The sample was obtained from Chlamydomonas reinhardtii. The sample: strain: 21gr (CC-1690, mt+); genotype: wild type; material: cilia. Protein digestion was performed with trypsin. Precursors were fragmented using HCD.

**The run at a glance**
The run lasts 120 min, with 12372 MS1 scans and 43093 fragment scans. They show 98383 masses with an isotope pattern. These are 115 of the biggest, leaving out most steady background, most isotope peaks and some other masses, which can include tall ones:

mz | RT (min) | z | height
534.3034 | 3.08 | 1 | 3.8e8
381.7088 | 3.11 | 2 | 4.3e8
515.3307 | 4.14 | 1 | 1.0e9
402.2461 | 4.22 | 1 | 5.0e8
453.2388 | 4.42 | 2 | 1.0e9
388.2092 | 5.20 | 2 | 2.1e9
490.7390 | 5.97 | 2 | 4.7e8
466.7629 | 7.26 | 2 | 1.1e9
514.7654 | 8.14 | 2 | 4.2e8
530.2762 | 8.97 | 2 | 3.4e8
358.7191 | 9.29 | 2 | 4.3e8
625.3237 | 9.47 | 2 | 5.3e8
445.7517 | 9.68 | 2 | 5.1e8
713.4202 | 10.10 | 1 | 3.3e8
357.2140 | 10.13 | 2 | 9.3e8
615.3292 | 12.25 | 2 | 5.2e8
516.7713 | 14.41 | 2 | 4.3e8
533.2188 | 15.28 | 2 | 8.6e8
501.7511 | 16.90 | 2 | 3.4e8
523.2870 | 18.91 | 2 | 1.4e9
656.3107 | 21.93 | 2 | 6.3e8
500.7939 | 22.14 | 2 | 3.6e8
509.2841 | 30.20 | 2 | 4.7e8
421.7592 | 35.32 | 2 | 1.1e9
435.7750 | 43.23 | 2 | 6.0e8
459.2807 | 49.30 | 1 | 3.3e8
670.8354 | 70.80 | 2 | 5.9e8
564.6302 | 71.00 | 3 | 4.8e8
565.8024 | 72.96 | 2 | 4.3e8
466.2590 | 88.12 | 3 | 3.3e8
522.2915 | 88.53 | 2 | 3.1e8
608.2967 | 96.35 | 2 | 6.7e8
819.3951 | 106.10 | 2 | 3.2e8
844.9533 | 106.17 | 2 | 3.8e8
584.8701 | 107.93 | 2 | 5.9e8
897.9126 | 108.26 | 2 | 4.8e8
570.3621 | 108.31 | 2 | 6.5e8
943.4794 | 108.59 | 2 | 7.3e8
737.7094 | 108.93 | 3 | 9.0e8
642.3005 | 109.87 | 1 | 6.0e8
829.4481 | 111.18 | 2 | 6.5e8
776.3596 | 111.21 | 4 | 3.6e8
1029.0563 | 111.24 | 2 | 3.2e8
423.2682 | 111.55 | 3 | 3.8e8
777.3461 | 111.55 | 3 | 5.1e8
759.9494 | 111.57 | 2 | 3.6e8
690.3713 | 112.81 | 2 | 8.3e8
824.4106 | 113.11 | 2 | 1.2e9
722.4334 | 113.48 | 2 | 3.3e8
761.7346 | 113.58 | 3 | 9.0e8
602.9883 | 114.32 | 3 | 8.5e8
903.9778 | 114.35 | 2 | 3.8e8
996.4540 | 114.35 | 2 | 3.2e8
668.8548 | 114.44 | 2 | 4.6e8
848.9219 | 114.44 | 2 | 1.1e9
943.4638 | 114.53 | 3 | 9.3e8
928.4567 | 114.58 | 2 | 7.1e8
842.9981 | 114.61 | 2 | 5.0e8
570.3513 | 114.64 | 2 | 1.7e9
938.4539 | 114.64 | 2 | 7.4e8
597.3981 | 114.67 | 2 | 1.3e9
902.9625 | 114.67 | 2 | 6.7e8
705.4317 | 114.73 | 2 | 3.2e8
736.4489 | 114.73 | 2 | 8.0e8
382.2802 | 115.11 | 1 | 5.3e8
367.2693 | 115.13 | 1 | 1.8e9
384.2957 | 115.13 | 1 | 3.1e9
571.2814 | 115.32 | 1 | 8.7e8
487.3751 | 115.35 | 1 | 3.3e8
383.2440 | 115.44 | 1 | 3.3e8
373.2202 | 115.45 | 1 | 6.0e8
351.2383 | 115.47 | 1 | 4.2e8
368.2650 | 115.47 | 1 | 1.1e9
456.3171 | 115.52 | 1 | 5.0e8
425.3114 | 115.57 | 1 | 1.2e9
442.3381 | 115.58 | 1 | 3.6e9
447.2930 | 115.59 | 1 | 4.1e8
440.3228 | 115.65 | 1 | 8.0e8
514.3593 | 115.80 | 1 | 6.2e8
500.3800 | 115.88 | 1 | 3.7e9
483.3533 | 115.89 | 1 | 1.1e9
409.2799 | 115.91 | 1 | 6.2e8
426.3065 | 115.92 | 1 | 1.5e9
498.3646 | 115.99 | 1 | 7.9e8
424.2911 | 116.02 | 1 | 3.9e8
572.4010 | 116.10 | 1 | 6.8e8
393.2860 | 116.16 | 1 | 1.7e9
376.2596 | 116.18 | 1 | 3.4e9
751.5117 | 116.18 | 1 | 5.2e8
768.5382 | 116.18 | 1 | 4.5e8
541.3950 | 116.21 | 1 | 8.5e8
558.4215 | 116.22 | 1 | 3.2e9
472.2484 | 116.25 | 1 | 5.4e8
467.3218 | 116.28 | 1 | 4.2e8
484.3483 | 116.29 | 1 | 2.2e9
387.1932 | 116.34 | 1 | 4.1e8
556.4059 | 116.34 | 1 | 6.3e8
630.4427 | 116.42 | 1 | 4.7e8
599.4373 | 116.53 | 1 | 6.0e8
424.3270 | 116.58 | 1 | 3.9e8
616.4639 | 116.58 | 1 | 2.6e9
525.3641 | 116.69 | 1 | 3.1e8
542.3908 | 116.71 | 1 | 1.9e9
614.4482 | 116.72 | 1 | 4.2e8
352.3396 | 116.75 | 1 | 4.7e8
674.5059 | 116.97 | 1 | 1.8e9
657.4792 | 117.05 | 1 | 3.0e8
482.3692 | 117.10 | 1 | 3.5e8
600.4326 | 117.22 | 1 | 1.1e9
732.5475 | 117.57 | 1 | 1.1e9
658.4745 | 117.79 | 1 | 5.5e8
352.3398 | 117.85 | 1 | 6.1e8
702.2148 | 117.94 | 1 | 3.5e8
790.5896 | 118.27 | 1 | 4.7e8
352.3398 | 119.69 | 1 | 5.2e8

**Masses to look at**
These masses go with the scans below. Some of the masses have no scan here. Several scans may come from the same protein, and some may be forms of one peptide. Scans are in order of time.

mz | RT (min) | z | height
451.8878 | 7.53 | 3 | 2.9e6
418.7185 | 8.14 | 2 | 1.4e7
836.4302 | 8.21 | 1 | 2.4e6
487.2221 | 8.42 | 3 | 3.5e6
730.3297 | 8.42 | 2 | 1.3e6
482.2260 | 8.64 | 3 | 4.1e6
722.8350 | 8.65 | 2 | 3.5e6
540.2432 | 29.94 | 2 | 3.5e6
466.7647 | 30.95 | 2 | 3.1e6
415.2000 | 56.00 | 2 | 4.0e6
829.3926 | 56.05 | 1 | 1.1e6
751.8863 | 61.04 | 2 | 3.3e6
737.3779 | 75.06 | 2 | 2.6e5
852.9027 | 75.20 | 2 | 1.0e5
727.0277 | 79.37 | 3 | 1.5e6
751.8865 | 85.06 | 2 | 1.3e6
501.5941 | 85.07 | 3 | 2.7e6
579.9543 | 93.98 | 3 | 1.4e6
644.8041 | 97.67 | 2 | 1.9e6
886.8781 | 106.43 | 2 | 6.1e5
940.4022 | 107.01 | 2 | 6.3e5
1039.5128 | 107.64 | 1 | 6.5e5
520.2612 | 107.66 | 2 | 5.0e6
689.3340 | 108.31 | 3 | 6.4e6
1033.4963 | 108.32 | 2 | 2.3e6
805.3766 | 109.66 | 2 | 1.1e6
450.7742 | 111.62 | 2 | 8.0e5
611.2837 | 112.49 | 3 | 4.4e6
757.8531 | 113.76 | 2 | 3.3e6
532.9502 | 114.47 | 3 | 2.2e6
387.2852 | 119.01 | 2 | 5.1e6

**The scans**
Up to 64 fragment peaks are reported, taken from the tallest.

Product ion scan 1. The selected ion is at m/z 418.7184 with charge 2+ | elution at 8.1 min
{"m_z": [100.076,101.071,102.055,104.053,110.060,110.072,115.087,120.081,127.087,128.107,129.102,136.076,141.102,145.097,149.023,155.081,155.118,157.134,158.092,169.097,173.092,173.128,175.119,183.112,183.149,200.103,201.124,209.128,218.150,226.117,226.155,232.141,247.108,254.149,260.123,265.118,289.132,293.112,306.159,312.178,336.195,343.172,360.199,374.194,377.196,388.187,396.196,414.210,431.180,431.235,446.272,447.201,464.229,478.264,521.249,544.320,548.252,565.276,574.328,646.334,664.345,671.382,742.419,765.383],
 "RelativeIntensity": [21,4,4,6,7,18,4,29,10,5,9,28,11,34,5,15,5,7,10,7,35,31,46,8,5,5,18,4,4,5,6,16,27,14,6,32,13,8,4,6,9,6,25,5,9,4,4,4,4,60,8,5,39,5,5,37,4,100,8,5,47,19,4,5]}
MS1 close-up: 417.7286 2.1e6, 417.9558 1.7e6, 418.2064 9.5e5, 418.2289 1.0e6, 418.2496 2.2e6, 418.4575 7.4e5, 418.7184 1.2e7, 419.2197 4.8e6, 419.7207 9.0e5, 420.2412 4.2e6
Top candidate: ATVTSAMR, probability 0.99
From: Dynein axonemal intermediate chain 4 (BOP5, Q5XPS1)
Assignments: immonium M = 104.053 | a2 = 145.097 | b2-H2O = 155.081 | y1-NH3 = 158.092 | b2 = 173.092 | internal TV-CO = 173.128 | y1 = 175.119 | internal TV-H2O = 183.112 | internal TV = 201.124 | b3-H2O = 254.149 | internal TSA = 260.123 | y2-NH3 = 289.132 | y2 = 306.159 | y7-H2O^2+ = 374.194 | y3 = 377.196 | y4-NH3 = 447.201 | y4 = 464.229 | y5-NH3 = 548.252 | y5 = 565.276 | y6-H2O = 646.334 | y6 = 664.345

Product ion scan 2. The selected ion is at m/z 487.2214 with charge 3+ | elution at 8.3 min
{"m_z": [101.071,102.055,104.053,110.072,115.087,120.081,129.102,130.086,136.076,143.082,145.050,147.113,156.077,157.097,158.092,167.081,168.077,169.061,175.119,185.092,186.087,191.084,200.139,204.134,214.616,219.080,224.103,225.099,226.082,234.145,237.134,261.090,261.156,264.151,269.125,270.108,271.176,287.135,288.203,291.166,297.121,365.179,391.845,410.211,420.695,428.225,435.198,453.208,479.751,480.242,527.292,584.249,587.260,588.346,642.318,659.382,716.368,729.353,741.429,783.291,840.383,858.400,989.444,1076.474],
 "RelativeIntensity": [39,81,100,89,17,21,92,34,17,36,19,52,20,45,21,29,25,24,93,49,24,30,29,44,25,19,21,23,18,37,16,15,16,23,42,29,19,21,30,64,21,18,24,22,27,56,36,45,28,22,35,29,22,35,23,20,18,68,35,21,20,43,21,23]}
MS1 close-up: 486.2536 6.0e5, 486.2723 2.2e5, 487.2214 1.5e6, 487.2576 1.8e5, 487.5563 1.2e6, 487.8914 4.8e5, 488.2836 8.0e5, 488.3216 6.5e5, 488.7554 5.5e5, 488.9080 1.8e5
Top candidate: QGTPSMESDVHSGK, probability 0.99
From: Dynein axonemal intermediate chain 4 (BOP5, Q5XPS1)
Assignments: a1 = 101.071 | immonium E = 102.055 | immonium M = 104.053 | immonium H = 110.072 | y1-H2O = 129.102 | y1-NH3 = 130.086 | y1 = 147.113 | internal PS-CO = 157.097 | a2 = 158.092 | internal PS-H2O = 167.081 | b2-H2O = 168.077 | b2-NH3 = 169.061 | internal PS = 185.092 | b2 = 186.087 | internal SM-CO = 191.084 | y2 = 204.134 | y4^2+ = 214.616 | internal SM = 219.080 | internal HS = 225.099 | internal VH = 237.134 | internal ME = 261.090 | y5^2+ = 264.151 | b3-H2O = 269.125 | b3-NH3 = 270.108 | b3 = 287.135 | y3 = 291.166 | y7^2+ = 365.179 | y11^3+ = 391.845 | y4-H2O = 410.211 | y8-H2O^2+ = 420.695 | y4 = 428.225 | b5-H2O = 453.208 | y5 = 527.292 | b6-H2O = 584.249 | y11^2+ = 587.260 | y6 = 642.318 | y7 = 729.353 | y8-H2O = 840.383 | y8 = 858.400 | y9 = 989.444 | y10 = 1076.474

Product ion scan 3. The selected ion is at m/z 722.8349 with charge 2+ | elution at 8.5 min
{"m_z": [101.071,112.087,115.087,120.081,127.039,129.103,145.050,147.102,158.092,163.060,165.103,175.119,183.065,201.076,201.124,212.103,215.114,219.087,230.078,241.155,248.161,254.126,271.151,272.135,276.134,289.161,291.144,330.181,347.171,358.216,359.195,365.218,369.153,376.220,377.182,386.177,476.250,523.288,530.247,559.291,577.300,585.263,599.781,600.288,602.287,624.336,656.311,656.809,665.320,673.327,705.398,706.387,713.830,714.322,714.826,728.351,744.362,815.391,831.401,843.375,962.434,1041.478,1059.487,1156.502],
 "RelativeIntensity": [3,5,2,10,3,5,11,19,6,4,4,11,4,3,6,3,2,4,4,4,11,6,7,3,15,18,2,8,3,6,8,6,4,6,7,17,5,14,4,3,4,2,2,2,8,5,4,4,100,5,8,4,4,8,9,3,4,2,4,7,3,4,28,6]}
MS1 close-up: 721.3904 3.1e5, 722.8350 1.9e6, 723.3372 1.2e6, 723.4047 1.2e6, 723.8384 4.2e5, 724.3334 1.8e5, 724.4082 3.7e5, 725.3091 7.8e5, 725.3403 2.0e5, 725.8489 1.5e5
Top candidate: DNRPMSAAPSEGGR, probability 0.99
From: Dynein axonemal intermediate chain 4 (BOP5, Q5XPS1)
Assignments: immonium R-NH3 = 112.087 | y1-NH3 = 158.092 | y1 = 175.119 | y2-NH3 = 215.114 | b2 = 230.078 | y3-H2O = 271.151 | y3-NH3 = 272.135 | y3 = 289.161 | b3-NH3 = 369.153 | b3 = 386.177 | y11^2+ = 530.247 | y6-NH3 = 585.263 | y12-NH3^2+ = 599.781 | y12-NH3^2+ isotope = 600.288 | y6 = 602.287 | y13-NH3^2+ = 656.809 | y13^2+ = 665.320 | y7 = 673.327 | p-H2O^2+ = 713.830 | p-NH3^2+ = 714.322 | p-NH3^2+ isotope = 714.826 | y8 = 744.362 | y9 = 831.401 | b8 = 843.375 | y10 = 962.434 | y11-H2O = 1041.478 | y11 = 1059.487 | b11 = 1156.502

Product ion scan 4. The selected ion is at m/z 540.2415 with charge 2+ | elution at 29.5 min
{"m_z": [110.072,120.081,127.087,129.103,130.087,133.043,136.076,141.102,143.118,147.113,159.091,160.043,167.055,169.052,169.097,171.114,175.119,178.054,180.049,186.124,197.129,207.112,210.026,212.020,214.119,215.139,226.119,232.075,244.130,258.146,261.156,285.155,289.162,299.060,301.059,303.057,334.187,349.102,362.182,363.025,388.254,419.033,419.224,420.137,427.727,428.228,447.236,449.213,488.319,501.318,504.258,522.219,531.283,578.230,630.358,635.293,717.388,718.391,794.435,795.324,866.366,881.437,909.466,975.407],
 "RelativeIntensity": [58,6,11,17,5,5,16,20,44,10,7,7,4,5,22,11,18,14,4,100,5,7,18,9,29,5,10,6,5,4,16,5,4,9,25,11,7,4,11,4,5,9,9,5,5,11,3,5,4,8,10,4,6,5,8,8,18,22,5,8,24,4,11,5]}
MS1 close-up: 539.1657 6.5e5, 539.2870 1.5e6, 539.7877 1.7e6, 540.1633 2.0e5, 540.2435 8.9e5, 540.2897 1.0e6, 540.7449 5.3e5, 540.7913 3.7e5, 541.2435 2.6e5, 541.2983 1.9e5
Top candidate: NVAC[+57.0215]MGWNK, probability 0.99
From: Dynein axonemal intermediate chain 4 (BOP5, Q5XPS1)
Assignments: y1-H2O = 129.103 | y1-NH3 = 130.087 | immonium C(cam) = 133.043 | y1 = 147.113 | immonium W = 159.091 | a2 = 186.124 | b2 = 214.119 | y2-NH3 = 244.130 | y2 = 261.156 | b3 = 285.155 | internal C[+57.0215]MG = 349.102 | internal AC[+57.0215]MG = 420.137 | y3 = 447.236 | y4 = 504.258 | y5 = 635.293 | y6 = 795.324 | y7 = 866.366

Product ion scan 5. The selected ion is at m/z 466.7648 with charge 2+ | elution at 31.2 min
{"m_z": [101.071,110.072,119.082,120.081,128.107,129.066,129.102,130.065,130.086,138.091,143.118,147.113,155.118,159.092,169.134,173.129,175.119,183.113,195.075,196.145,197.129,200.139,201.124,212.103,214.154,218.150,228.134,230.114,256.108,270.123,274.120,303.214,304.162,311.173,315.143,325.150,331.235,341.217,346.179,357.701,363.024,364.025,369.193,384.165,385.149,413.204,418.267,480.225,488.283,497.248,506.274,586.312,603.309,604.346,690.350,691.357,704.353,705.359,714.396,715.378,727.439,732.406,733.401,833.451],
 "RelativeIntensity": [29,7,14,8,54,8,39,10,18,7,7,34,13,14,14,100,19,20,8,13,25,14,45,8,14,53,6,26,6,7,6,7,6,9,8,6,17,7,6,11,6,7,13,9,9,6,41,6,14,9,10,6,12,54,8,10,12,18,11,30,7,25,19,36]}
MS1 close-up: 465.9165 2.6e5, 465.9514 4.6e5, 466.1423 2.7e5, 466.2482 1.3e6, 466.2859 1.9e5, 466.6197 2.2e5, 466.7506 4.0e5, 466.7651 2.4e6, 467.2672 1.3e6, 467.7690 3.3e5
Top candidate: VTQWSIAK, probability 0.99
From: Dynein axonemal intermediate chain 4 (BOP5, Q5XPS1)
Assignments: immonium Q = 101.071 | y1-H2O = 129.102 | y1-NH3 = 130.086 | y1 = 147.113 | immonium W = 159.092 | a2 = 173.129 | b2-H2O = 183.113 | y2-H2O = 200.139 | b2 = 201.124 | internal TQ-H2O = 212.103 | y2 = 218.150 | internal TQ = 230.114 | internal WS-H2O = 256.108 | internal WS = 274.120 | b3-H2O = 311.173 | y3 = 331.235 | y6-H2O^2+ = 357.701 | y4 = 418.267 | b4-H2O = 497.248 | y5 = 604.346 | y6-H2O = 714.396 | b6 = 715.378 | y6 = 732.406 | y7 = 833.451

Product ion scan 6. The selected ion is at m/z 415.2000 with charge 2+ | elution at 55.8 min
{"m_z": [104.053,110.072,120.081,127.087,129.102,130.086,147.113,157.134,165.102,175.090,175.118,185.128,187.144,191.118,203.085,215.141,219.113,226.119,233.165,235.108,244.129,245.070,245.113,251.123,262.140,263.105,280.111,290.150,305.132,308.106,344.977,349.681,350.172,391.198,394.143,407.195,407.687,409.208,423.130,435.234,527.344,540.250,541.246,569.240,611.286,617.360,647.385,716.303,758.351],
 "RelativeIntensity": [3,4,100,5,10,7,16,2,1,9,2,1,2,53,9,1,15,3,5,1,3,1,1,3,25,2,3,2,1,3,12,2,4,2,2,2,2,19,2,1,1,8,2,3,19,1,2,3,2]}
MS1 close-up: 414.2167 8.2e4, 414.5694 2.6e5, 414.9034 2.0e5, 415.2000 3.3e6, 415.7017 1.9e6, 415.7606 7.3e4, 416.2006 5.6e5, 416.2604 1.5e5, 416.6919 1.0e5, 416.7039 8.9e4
Top candidate: AFAMFDK, probability 0.99
From: Dynein 18 kDa light chain, flagellar outer arm (Q39584)
Assignments: immonium M = 104.053 | immonium F = 120.081 | y1-H2O = 129.102 | y1-NH3 = 130.086 | y1 = 147.113 | internal AM-CO = 175.090 | a2 = 191.118 | internal AM = 203.085 | b2 = 219.113 | internal FD-CO = 235.108 | y2-H2O = 244.129 | y2-NH3 = 245.113 | y2 = 262.140 | internal FD = 263.105 | b3 = 290.150 | y3-H2O = 391.198 | internal MFD = 394.143 | y3 = 409.208 | y4 = 540.250 | y5 = 611.286 | y6 = 758.351

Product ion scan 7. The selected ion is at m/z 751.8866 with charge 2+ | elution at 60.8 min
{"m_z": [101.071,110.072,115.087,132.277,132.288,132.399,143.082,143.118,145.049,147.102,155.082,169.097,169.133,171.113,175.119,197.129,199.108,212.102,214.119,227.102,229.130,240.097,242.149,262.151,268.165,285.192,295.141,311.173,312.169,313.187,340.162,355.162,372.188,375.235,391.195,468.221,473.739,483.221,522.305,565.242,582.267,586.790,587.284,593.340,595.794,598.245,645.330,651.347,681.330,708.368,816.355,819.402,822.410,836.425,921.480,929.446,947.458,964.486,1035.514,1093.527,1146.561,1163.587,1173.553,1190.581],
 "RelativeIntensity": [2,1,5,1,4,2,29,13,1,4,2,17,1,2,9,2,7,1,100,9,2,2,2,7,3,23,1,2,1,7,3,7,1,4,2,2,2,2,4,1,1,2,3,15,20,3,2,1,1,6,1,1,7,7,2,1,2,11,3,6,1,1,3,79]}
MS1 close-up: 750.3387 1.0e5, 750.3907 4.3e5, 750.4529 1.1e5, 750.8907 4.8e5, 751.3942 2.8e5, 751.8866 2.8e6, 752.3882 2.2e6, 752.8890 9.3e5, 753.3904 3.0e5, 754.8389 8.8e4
Top candidate: AAAVPEQQDAFISR, probability 0.99
From: Dynein axonemal intermediate chain 4 (BOP5, Q5XPS1)
Assignments: immonium Q = 101.071 | a2 = 115.087 | b2 = 143.082 | internal AV-CO = 143.118 | internal VP-CO = 169.133 | internal AV = 171.113 | y1 = 175.119 | internal VP = 197.129 | internal PE-CO = 199.108 | b3 = 214.119 | internal PE = 227.102 | internal AAV = 242.149 | y2 = 262.151 | internal AVP = 268.165 | a4 = 285.192 | b4 = 313.187 | internal PEQ = 355.162 | y3 = 375.235 | y8-H2O^2+ = 473.739 | internal PEQQ = 483.221 | y4 = 522.305 | y10-H2O^2+ = 586.790 | y10-NH3^2+ = 587.284 | y5 = 593.340 | y10^2+ = 595.794 | internal PEQQD = 598.245 | y11^2+ = 645.330 | y6 = 708.368 | y7-NH3 = 819.402 | y7 = 836.425 | y8-NH3 = 947.458 | y8 = 964.486 | y9 = 1093.527 | y10-NH3 = 1173.553 | y10 = 1190.581

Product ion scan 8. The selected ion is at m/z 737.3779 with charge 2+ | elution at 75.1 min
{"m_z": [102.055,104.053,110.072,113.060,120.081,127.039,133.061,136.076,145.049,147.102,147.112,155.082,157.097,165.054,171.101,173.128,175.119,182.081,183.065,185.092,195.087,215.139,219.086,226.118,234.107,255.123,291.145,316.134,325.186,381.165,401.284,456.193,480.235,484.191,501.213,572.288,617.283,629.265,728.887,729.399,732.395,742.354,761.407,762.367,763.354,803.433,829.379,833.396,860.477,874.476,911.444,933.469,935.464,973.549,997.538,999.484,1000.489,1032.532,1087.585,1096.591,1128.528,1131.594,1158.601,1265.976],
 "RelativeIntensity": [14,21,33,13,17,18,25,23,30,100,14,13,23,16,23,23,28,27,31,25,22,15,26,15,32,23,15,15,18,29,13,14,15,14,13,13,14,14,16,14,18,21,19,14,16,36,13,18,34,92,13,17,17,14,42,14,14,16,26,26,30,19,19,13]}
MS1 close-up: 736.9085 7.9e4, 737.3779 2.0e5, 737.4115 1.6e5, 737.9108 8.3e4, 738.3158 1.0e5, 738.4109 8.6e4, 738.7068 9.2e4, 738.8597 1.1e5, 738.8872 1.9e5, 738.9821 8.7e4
Top candidate: PSMANVAAATGQLSR, probability 0.99
From: Dynein axonemal intermediate chain 4 (BOP5, Q5XPS1)
Assignments: immonium M = 104.053 | a2 = 157.097 | y1 = 175.119 | b2 = 185.092 | b3 = 316.134 | b5-NH3 = 484.191 | b5 = 501.213 | y7 = 732.395 | b8 = 742.354 | y8 = 803.433 | y9 = 874.476 | y10 = 973.549 | y11 = 1087.585

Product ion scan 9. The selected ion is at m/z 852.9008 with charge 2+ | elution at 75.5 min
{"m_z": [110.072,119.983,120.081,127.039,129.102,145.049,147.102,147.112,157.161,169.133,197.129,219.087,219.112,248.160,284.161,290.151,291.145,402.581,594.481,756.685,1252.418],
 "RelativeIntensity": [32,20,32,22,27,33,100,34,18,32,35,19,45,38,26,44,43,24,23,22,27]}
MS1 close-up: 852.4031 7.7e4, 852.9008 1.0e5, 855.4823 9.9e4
Top candidate: AFAMFDKDGSGTIDTK via the M+1 peak, probability 0.80
From: Dynein 18 kDa light chain, flagellar outer arm (Q39584), if the peptide is right
Assignments: immonium F = 120.081 | y1-H2O = 129.102 | y1 = 147.112 | b2 = 219.112 | y2 = 248.160 | b3 = 290.151

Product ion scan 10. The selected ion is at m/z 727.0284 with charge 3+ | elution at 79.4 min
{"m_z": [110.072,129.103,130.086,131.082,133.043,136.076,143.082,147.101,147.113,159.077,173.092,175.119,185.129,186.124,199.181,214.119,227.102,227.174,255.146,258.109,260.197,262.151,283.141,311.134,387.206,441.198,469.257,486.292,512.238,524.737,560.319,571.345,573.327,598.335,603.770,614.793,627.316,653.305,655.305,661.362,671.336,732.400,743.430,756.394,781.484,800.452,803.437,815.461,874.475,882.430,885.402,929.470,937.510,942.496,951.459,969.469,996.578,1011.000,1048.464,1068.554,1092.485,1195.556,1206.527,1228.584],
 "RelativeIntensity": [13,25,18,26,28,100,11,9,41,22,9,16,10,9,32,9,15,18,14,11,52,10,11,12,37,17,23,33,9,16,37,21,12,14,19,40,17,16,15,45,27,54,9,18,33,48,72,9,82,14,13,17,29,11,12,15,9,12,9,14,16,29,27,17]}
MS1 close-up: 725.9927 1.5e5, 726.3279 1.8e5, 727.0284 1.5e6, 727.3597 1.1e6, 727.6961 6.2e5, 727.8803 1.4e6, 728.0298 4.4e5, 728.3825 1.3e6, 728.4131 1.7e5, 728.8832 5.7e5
Relative to scan 8, the neutral mass is about 705.32 Da heavier. Shared peaks include scan 8's y1, y7, y8 and y9. Shifted by that mass: scan 8's b5 to 1206.527 (b12 here).
Top candidate: SAYGGNRPSMANVAAATGQLSR, probability 0.99
From: Dynein axonemal intermediate chain 4 (BOP5, Q5XPS1)
Assignments: a2 = 131.082 | immonium Y = 136.076 | b2 = 159.077 | y1 = 175.119 | internal AAA = 214.119 | y2 = 262.151 | y5 = 560.319 | b12^2+ = 603.770 | b13^2+ = 653.305 | y6 = 661.362 | y7 = 732.400 | y8 = 803.437 | y9 = 874.475 | y19^2+ = 929.470 | y20^2+ = 1011.000 | b11 = 1092.485 | b12 = 1206.527
Likely co-fragmented peptide: ILC[+57.0215]MHGGLSPELK/2 at m/z 727.88, with y1 = 147.113 | b2 = 227.174 | y2 = 260.197 | b3 = 387.206 | y4 = 486.292 | y5 = 573.327 | b5 = 655.305 | y7 = 743.430 | y8 = 800.452 | b8 = 882.430 | y9 = 937.510 | b9 = 969.469 | y10 = 1068.554 | b11 = 1195.556 | y11 = 1228.584

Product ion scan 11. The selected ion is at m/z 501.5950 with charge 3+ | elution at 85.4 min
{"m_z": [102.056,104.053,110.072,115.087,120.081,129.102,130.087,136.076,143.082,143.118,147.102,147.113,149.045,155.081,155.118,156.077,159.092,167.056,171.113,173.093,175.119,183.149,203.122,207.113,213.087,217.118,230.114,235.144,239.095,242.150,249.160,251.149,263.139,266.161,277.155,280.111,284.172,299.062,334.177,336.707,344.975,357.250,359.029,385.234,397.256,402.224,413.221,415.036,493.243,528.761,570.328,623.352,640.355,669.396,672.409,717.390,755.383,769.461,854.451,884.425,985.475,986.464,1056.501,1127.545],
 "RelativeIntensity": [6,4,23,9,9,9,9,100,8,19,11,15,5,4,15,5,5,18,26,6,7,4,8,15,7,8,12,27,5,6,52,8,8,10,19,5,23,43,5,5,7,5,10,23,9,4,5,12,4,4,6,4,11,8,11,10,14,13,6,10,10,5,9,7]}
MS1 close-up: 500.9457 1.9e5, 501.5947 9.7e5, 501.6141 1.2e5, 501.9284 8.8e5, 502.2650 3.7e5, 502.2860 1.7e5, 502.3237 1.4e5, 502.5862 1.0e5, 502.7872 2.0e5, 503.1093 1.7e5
Top candidate: IYVAATEDGWLHK, probability 0.99
From: Dynein axonemal intermediate chain 4 (BOP5, Q5XPS1)
Assignments: immonium E = 102.056 | immonium H = 110.072 | internal AA-CO = 115.087 | y1-H2O = 129.102 | y1-NH3 = 130.087 | immonium Y = 136.076 | internal AA = 143.082 | internal VA-CO = 143.118 | y1 = 147.113 | internal AT-H2O = 155.081 | immonium W = 159.092 | internal VA = 171.113 | internal AT = 173.093 | internal YV-CO = 235.144 | internal VAA = 242.150 | a2 = 249.160 | internal LH = 251.149 | internal YV = 263.139 | y2-H2O = 266.161 | b2 = 277.155 | y2 = 284.172 | internal YVA = 334.177 | y3 = 397.256 | y8^2+ = 493.243 | y9^2+ = 528.761 | y5 = 640.355 | y6 = 755.383 | y7 = 884.425 | y8 = 985.475 | y9 = 1056.501 | y10 = 1127.545

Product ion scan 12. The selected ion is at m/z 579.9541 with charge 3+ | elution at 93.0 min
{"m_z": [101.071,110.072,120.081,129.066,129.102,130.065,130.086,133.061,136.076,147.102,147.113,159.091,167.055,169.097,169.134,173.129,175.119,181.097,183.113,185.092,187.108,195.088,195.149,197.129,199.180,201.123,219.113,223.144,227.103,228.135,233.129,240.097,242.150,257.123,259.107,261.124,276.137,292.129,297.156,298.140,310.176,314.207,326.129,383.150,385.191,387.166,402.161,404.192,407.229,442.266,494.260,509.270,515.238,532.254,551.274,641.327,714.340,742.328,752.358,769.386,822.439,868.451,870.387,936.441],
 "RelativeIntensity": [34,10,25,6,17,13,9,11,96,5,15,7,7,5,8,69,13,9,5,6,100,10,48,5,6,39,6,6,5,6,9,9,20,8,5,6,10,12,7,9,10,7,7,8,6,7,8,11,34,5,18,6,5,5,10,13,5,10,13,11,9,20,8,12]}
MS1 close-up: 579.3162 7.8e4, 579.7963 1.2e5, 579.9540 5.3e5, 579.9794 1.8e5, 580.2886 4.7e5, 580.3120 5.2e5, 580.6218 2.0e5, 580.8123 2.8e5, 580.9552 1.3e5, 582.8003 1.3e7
Top candidate: GHMGPVYQVQFSPYK, probability 0.99
From: Dynein axonemal intermediate chain 4 (BOP5, Q5XPS1)
Assignments: immonium Q = 101.071 | immonium H = 110.072 | immonium F = 120.081 | y1-H2O = 129.102 | y1-NH3 = 130.086 | immonium Y = 136.076 | y1 = 147.113 | b2 = 195.088 | y2 = 310.176 | b3 = 326.129 | b4 = 383.150 | y6^2+ = 385.191 | y3 = 407.229 | y4 = 494.260 | y5 = 641.327 | a7 = 714.340 | b7 = 742.328 | y6-NH3 = 752.358 | y6 = 769.386 | y7 = 868.451 | b8 = 870.387

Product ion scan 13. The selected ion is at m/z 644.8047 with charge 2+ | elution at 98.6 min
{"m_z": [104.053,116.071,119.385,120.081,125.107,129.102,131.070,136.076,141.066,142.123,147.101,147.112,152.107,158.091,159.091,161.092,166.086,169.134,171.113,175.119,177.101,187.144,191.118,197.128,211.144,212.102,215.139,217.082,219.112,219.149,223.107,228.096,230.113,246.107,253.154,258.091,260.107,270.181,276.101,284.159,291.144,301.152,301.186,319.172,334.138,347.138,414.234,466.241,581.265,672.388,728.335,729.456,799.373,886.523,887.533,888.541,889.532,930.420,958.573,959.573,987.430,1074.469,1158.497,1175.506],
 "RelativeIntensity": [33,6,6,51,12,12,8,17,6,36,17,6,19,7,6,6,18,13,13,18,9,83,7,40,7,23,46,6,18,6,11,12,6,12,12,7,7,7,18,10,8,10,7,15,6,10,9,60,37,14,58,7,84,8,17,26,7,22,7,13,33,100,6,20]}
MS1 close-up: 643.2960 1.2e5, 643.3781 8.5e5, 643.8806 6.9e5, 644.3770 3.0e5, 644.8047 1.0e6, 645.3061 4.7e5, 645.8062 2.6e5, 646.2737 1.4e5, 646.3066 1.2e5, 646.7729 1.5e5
Top candidate: LTSGMAFDFSGR, probability 0.99
From: Dynein axonemal intermediate chain 4 (BOP5, Q5XPS1)
Assignments: immonium M = 104.053 | immonium F = 120.081 | y1-NH3 = 158.091 | y1 = 175.119 | a2 = 187.144 | internal AF-CO = 191.118 | b2-H2O = 197.128 | b2 = 215.139 | internal AF = 219.112 | internal TSG-H2O = 228.096 | internal TSG = 246.107 | internal SGM-H2O = 258.091 | internal GMA = 260.107 | internal SGM = 276.101 | b3-H2O = 284.159 | y3 = 319.172 | internal AFD = 334.138 | internal SGMA = 347.138 | y4 = 466.241 | y5 = 581.265 | y6 = 728.335 | y7 = 799.373 | y8 = 930.420 | y9 = 987.430 | y10 = 1074.469 | y11-NH3 = 1158.497 | y11 = 1175.506

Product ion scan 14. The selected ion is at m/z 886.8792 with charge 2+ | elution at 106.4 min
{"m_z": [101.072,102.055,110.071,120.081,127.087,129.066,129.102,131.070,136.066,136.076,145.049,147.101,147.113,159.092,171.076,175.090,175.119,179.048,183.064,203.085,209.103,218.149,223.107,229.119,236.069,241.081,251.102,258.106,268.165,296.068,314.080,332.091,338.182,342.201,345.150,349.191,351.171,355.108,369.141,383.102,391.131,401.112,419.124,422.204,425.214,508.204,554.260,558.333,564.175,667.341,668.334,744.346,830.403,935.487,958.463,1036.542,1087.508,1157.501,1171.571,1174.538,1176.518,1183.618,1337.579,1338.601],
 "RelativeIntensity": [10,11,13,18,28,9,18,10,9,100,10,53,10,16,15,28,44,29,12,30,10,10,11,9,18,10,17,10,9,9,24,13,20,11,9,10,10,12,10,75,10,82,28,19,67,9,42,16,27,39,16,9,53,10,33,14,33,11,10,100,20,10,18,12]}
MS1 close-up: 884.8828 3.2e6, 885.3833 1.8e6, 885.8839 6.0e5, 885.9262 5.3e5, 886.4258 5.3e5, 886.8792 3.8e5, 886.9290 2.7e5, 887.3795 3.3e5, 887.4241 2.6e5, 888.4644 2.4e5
Top candidate: C[+57.0215]STSYSEQYLESYR, probability 0.99
From: Dynein axonemal intermediate chain 4 (BOP5, Q5XPS1)
Assignments: immonium Q = 101.072 | immonium E = 102.055 | immonium Y = 136.076 | y1 = 175.119 | y2 = 338.182 | y3 = 425.214 | internal YSEQ = 508.204 | y4 = 554.260 | y5 = 667.341 | y6 = 830.403 | y7 = 958.463 | y8 = 1087.508 | y9-NH3 = 1157.501 | y9 = 1174.538

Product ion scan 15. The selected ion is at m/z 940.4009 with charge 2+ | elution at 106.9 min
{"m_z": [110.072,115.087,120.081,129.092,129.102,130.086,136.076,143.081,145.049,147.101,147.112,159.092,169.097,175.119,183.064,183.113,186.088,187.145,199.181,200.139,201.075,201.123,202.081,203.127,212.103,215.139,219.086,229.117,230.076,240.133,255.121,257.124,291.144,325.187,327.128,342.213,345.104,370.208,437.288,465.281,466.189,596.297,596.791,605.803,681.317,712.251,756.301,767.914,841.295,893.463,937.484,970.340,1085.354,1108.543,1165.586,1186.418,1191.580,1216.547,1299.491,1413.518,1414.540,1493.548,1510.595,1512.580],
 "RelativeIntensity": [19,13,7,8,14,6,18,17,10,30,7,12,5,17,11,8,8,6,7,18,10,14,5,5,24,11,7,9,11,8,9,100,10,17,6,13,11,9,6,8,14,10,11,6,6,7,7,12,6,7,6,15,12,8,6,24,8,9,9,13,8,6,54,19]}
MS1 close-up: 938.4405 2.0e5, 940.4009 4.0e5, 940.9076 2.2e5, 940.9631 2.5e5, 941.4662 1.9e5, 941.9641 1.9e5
Top candidate: AANLPNLTDEEMDMC[+57.0215]R, probability 0.99
From: Dynein 18 kDa light chain, flagellar outer arm (Q39584)
Assignments: a2 = 115.087 | b2 = 143.081 | y1 = 175.119 | b3 = 257.124 | internal NLP = 325.187 | a4 = 342.213 | b4 = 370.208 | y3 = 466.189 | y5 = 712.251 | y6 = 841.295 | y7 = 970.340 | y8 = 1085.354 | y9 = 1186.418 | y10 = 1299.491 | y12 = 1510.595

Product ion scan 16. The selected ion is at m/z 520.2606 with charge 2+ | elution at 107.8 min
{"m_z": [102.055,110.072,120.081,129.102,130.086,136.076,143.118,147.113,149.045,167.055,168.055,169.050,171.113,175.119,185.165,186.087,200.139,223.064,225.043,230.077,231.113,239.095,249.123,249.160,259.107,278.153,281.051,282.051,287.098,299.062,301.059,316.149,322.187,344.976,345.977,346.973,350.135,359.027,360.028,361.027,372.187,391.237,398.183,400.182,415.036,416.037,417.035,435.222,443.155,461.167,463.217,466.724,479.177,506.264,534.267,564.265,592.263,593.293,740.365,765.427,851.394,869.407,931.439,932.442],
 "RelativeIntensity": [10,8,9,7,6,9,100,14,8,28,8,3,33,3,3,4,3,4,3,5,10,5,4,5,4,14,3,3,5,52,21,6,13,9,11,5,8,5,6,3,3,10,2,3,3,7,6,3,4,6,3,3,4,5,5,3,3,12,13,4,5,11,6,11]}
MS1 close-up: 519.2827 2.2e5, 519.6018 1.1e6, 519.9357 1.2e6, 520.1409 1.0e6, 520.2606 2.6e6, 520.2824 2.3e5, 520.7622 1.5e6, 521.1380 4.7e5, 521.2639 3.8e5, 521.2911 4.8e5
Top candidate: GLEFSDLMK, probability 0.99
From: Dynein axonemal intermediate chain 4 (BOP5, Q5XPS1)
Assignments: immonium E = 102.055 | immonium F = 120.081 | y1-H2O = 129.102 | y1-NH3 = 130.086 | a2 = 143.118 | y1 = 147.113 | b2 = 171.113 | y2 = 278.153 | internal SDL = 316.149 | internal FSD = 350.135 | y3 = 391.237 | internal FSDL = 463.217 | internal EFSD = 479.177 | y4 = 506.264 | y5 = 593.293 | y6 = 740.365 | y7-H2O = 851.394 | y7 = 869.407

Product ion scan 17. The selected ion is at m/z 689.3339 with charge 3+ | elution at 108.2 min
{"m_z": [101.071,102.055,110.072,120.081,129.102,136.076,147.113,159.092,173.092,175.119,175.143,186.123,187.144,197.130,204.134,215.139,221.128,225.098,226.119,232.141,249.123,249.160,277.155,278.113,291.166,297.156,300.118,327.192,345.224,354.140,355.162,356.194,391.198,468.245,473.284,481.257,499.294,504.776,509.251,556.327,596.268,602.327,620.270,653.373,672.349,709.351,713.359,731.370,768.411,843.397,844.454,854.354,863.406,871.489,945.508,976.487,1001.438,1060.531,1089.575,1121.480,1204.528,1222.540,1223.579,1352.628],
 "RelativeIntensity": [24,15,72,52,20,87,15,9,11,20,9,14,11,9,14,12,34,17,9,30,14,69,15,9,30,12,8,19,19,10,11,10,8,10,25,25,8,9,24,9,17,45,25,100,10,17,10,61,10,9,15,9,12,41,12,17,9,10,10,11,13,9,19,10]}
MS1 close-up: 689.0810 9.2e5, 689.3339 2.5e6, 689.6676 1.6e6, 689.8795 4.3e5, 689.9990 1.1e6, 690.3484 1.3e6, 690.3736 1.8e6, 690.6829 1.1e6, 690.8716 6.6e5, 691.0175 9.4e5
Top candidate: LYNVSHEYDTLEEQLGR, probability 0.99
From: Dynein axonemal intermediate chain 4 (BOP5, Q5XPS1)
Assignments: immonium Q = 101.071 | immonium E = 102.055 | immonium H = 110.072 | immonium Y = 136.076 | y1 = 175.119 | internal TL-CO = 187.144 | internal TL-H2O = 197.130 | internal TL = 215.139 | internal SH = 225.098 | y2 = 232.141 | a2 = 249.160 | b2 = 277.155 | internal YN = 278.113 | y3 = 345.224 | internal SHE = 354.140 | b3 = 391.198 | y4 = 473.284 | y5 = 602.327 | y6-H2O = 713.359 | y6 = 731.370 | b7 = 843.397 | y7 = 844.454 | y8 = 945.508 | y9 = 1060.531 | b9 = 1121.480 | b10-H2O = 1204.528 | b10 = 1222.540 | y10 = 1223.579 | y11 = 1352.628

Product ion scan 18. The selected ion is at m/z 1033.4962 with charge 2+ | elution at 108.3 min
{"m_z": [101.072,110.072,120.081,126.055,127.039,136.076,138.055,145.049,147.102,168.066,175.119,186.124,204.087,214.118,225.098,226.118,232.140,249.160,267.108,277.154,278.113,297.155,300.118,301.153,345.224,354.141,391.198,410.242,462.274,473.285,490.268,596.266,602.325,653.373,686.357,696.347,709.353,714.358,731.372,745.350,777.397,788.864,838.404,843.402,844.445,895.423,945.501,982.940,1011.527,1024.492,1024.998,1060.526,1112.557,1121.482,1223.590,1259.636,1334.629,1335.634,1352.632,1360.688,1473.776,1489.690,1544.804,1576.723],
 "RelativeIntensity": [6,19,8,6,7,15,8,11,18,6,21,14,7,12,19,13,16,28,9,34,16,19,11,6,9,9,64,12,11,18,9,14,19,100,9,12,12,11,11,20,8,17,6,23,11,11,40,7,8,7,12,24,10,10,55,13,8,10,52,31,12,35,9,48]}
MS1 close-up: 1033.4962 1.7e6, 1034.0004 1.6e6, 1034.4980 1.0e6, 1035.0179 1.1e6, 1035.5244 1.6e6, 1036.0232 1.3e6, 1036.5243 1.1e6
Same neutral mass as scan 17, at another charge and at about the same time. Recurring here: that scan's y4, y5, y6, y7, y8, y9, y10 and y11.
Top candidate: LYNVSHEYDTLEEQLGR, probability 0.99
From: Dynein axonemal intermediate chain 4 (BOP5, Q5XPS1)
Assignments: immonium Q = 101.072 | immonium H = 110.072 | immonium Y = 136.076 | y1 = 175.119 | internal NV-CO = 186.124 | internal NV = 214.118 | internal SH = 225.098 | y2 = 232.140 | a2 = 249.160 | internal HE = 267.108 | b2 = 277.154 | internal YN = 278.113 | internal NVS = 301.153 | y3 = 345.224 | internal SHE = 354.141 | b3 = 391.198 | a4 = 462.274 | y4 = 473.285 | b4 = 490.268 | y5 = 602.325 | a6 = 686.357 | b6-H2O = 696.347 | b6 = 714.358 | y6 = 731.372 | y12^2+ = 745.350 | y13^2+ = 788.864 | y14^2+ = 838.404 | b7 = 843.402 | y7 = 844.445 | y15^2+ = 895.423 | y8 = 945.501 | p-H2O^2+ = 1024.492 | p-H2O^2+ isotope = 1024.998 | y9 = 1060.526 | b9 = 1121.482 | y10 = 1223.590 | y11-H2O = 1334.629 | y11-H2O isotope = 1335.634 | y11 = 1352.632 | y12 = 1489.690 | y13 = 1576.723

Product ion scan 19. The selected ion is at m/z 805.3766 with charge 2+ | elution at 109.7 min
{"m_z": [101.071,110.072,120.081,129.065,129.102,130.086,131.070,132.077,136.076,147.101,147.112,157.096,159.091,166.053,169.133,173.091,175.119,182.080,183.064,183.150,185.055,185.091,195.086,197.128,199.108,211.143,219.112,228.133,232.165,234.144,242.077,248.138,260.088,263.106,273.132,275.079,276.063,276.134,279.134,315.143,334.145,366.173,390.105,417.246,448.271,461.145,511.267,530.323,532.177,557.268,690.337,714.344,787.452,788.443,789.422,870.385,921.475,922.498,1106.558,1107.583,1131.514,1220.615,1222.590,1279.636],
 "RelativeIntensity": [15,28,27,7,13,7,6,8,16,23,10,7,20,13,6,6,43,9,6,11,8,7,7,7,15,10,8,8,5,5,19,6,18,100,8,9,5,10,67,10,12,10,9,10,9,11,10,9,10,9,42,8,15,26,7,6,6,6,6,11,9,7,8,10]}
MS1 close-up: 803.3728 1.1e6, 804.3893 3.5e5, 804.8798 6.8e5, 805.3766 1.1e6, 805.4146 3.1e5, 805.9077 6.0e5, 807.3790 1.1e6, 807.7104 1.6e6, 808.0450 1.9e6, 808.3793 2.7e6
Compared with scan 12, the neutral mass is about 128.10 Da lighter. Shared peaks include scan 12's b2 and b8. Shifted by that mass: that scan's y2 to 182.080 (y1 here), y3 to 279.134 (y2 here).
Top candidate: GHMGPVYQVQFSPY, probability 0.50
From: Dynein axonemal intermediate chain 4 (BOP5, Q5XPS1), if the peptide is right
Assignments: immonium Q = 101.071 | immonium H = 110.072 | immonium F = 120.081 | immonium Y = 136.076 | y1 = 182.080 | b2 = 195.086 | y2 = 279.134 | b8 = 870.385

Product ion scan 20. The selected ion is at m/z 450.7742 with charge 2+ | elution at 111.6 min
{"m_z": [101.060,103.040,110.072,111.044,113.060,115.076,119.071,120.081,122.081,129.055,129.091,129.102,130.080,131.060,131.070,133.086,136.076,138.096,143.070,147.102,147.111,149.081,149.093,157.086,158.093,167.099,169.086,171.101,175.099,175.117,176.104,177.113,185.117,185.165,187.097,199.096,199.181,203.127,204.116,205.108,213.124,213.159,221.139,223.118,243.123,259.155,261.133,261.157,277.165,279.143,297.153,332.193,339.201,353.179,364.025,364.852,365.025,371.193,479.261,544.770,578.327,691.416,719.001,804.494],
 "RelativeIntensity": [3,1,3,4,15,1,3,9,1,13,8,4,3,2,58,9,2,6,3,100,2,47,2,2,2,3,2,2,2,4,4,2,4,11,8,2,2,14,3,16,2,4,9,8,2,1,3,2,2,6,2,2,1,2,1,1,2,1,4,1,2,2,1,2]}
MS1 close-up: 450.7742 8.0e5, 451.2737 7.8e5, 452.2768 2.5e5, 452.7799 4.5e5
Top candidate: not identified

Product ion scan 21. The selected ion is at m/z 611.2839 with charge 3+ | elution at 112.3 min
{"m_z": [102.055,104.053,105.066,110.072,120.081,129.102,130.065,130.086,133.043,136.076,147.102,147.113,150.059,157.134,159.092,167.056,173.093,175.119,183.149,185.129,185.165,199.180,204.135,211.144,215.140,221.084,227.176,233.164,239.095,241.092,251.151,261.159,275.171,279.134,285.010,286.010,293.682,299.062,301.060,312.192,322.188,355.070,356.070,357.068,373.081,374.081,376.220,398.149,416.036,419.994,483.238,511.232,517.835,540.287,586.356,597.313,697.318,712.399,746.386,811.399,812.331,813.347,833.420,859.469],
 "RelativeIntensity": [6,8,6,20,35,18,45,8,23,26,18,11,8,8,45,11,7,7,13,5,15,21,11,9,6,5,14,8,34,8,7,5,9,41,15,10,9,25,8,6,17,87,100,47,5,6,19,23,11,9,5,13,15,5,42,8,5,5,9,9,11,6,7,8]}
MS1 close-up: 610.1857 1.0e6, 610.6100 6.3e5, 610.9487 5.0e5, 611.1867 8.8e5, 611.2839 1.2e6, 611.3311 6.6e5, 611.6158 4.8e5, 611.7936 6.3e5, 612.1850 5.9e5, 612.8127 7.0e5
Top candidate: MEHLWDWSC[+57.0215]PLTAGK via the M+1 peak, probability 0.99
From: Dynein axonemal intermediate chain 4 (BOP5, Q5XPS1)
Assignments: immonium E = 102.055 | immonium M = 104.053 | immonium H = 110.072 | y1-H2O = 129.102 | y1-NH3 = 130.086 | immonium C(cam) = 133.043 | y1 = 147.113 | immonium W = 159.092 | y2 = 204.135 | y3 = 275.171 | y6^2+ = 293.682 | internal PLT = 312.192 | y4 = 376.220 | b3 = 398.149 | a4 = 483.238 | b4 = 511.232 | y6 = 586.356 | b5 = 697.318 | y7 = 746.386 | y8 = 833.420

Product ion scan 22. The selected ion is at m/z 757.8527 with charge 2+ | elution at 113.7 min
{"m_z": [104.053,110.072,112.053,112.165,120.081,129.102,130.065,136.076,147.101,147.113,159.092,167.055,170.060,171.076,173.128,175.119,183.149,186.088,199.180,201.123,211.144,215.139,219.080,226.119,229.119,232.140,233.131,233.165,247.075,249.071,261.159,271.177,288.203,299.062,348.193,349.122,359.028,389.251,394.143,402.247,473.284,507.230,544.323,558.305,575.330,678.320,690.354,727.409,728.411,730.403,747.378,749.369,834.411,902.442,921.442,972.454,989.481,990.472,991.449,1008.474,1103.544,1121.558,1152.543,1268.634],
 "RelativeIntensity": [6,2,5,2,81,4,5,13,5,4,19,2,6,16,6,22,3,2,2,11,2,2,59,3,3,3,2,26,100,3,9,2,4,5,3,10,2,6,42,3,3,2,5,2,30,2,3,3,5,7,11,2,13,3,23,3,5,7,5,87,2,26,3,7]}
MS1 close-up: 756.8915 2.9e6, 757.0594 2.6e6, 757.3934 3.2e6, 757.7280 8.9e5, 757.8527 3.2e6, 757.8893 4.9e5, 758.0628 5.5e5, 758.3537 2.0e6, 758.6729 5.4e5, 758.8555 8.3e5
Top candidate: DMFISSSGDWTIR, probability 0.99
From: Dynein axonemal intermediate chain 4 (BOP5, Q5XPS1)
Assignments: immonium M = 104.053 | immonium F = 120.081 | immonium W = 159.092 | internal IS-CO = 173.128 | y1 = 175.119 | internal IS = 201.123 | internal TI = 215.139 | a2 = 219.080 | internal FI-CO = 233.165 | b2 = 247.075 | internal FI = 261.159 | y2-NH3 = 271.177 | y2 = 288.203 | internal FIS = 348.193 | y3 = 389.251 | b3 = 394.143 | b4 = 507.230 | y4-NH3 = 558.305 | y4 = 575.330 | y5 = 690.354 | y6 = 747.378 | y7 = 834.411 | y8 = 921.442 | y9-H2O = 990.472 | y9-NH3 = 991.449 | y9 = 1008.474 | y10-H2O = 1103.544 | y10 = 1121.558 | y11 = 1268.634

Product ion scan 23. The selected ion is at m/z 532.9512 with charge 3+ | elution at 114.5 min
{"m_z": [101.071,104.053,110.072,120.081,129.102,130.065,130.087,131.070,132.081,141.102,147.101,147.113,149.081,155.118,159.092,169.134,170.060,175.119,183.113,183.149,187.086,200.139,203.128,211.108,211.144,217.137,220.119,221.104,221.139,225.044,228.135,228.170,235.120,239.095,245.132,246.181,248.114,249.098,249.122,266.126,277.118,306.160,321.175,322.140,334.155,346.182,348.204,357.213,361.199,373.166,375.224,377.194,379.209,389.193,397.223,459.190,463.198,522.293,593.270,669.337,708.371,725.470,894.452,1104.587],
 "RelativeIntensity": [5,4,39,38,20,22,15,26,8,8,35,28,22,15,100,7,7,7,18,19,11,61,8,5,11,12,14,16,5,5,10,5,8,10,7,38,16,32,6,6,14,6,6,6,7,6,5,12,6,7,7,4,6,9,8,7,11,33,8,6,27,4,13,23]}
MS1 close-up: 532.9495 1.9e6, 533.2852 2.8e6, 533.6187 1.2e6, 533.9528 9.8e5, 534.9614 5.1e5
Top candidate: NLQHPLWWFEVK, probability 0.99
From: Dynein axonemal intermediate chain 4 (BOP5, Q5XPS1)
Assignments: immonium Q = 101.071 | immonium H = 110.072 | immonium F = 120.081 | y1-H2O = 129.102 | y1-NH3 = 130.087 | y1 = 147.113 | immonium W = 159.092 | internal PL-CO = 183.149 | a2 = 200.139 | b2-NH3 = 211.108 | internal PL = 211.144 | b2 = 228.135 | y2-H2O = 228.170 | internal HP = 235.120 | y2 = 246.181 | internal FE-CO = 249.122 | internal QH = 266.126 | internal FE = 277.118 | internal WF-CO = 306.160 | internal WF = 334.155 | internal HPL = 348.204 | y3-H2O = 357.213 | internal WW = 373.166 | y3 = 375.224 | internal LQH = 379.209 | internal PLW = 397.223 | internal WFE = 463.198 | y4 = 522.293 | y5 = 708.371 | y6 = 894.452 | y8 = 1104.587

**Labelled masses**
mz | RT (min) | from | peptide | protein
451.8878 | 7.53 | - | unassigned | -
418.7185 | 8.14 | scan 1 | ATVTSAMR | BOP5
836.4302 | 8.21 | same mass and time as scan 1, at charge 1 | ATVTSAMR | BOP5
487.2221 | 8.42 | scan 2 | QGTPSMESDVHSGK | BOP5
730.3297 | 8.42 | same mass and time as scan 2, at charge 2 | QGTPSMESDVHSGK | BOP5
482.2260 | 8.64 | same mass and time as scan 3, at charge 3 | DNRPMSAAPSEGGR | BOP5
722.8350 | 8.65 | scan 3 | DNRPMSAAPSEGGR | BOP5
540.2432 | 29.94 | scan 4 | NVAC[+57.0215]MGWNK | BOP5
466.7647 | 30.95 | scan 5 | VTQWSIAK | BOP5
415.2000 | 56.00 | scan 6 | AFAMFDK | Dynein 18 kDa light chain, flagellar outer arm (Q39584)
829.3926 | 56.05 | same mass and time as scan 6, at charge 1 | AFAMFDK | Dynein 18 kDa light chain, flagellar outer arm (Q39584)
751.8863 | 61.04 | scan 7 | AAAVPEQQDAFISR | BOP5
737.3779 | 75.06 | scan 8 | PSMANVAAATGQLSR | BOP5
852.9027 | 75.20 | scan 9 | AFAMFDKDGSGTIDTK via the M+1 peak (uncertain) | Dynein 18 kDa light chain, flagellar outer arm (Q39584), if the peptide is right
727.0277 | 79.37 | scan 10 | SAYGGNRPSMANVAAATGQLSR | BOP5
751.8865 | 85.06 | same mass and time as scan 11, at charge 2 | IYVAATEDGWLHK | BOP5
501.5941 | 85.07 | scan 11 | IYVAATEDGWLHK | BOP5
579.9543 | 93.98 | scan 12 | GHMGPVYQVQFSPYK | BOP5
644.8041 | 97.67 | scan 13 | LTSGMAFDFSGR | BOP5
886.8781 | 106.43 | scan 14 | C[+57.0215]STSYSEQYLESYR | BOP5
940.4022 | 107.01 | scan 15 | AANLPNLTDEEMDMC[+57.0215]R | Dynein 18 kDa light chain, flagellar outer arm (Q39584)
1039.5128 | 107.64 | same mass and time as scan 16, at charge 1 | GLEFSDLMK | BOP5
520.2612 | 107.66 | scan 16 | GLEFSDLMK | BOP5
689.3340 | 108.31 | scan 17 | LYNVSHEYDTLEEQLGR | BOP5
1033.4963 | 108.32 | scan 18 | LYNVSHEYDTLEEQLGR | BOP5
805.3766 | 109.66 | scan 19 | GHMGPVYQVQFSPY (uncertain) | BOP5, if the peptide is right
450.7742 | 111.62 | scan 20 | unassigned | -
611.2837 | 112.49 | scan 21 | MEHLWDWSC[+57.0215]PLTAGK via the M+1 peak | BOP5
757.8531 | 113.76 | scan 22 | DMFISSSGDWTIR | BOP5
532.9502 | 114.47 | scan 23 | NLQHPLWWFEVK | BOP5
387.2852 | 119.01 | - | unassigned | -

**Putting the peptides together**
- Scans 1, 2, 3, 4, 5, 7, 8, 10, 11, 12, 13, 14, 16, 17, 18, 21, 22 and 23: 17 peptides of Dynein axonemal intermediate chain 4 (BOP5, Q5XPS1). These scans cover residues 456-463, 484-497, 507-528, 604-627, 721-732, 766-779, 809-825, 847-872, 876-917, 919-931 and 1021-1037 of its 1057 residues. Scan 19 may belong here too.
- Scans 6 and 15: 2 peptides of Dynein 18 kDa light chain, flagellar outer arm (Q39584). These scans cover residues 9-24 and 26-32 of its 159 residues. Scan 9 may belong here too.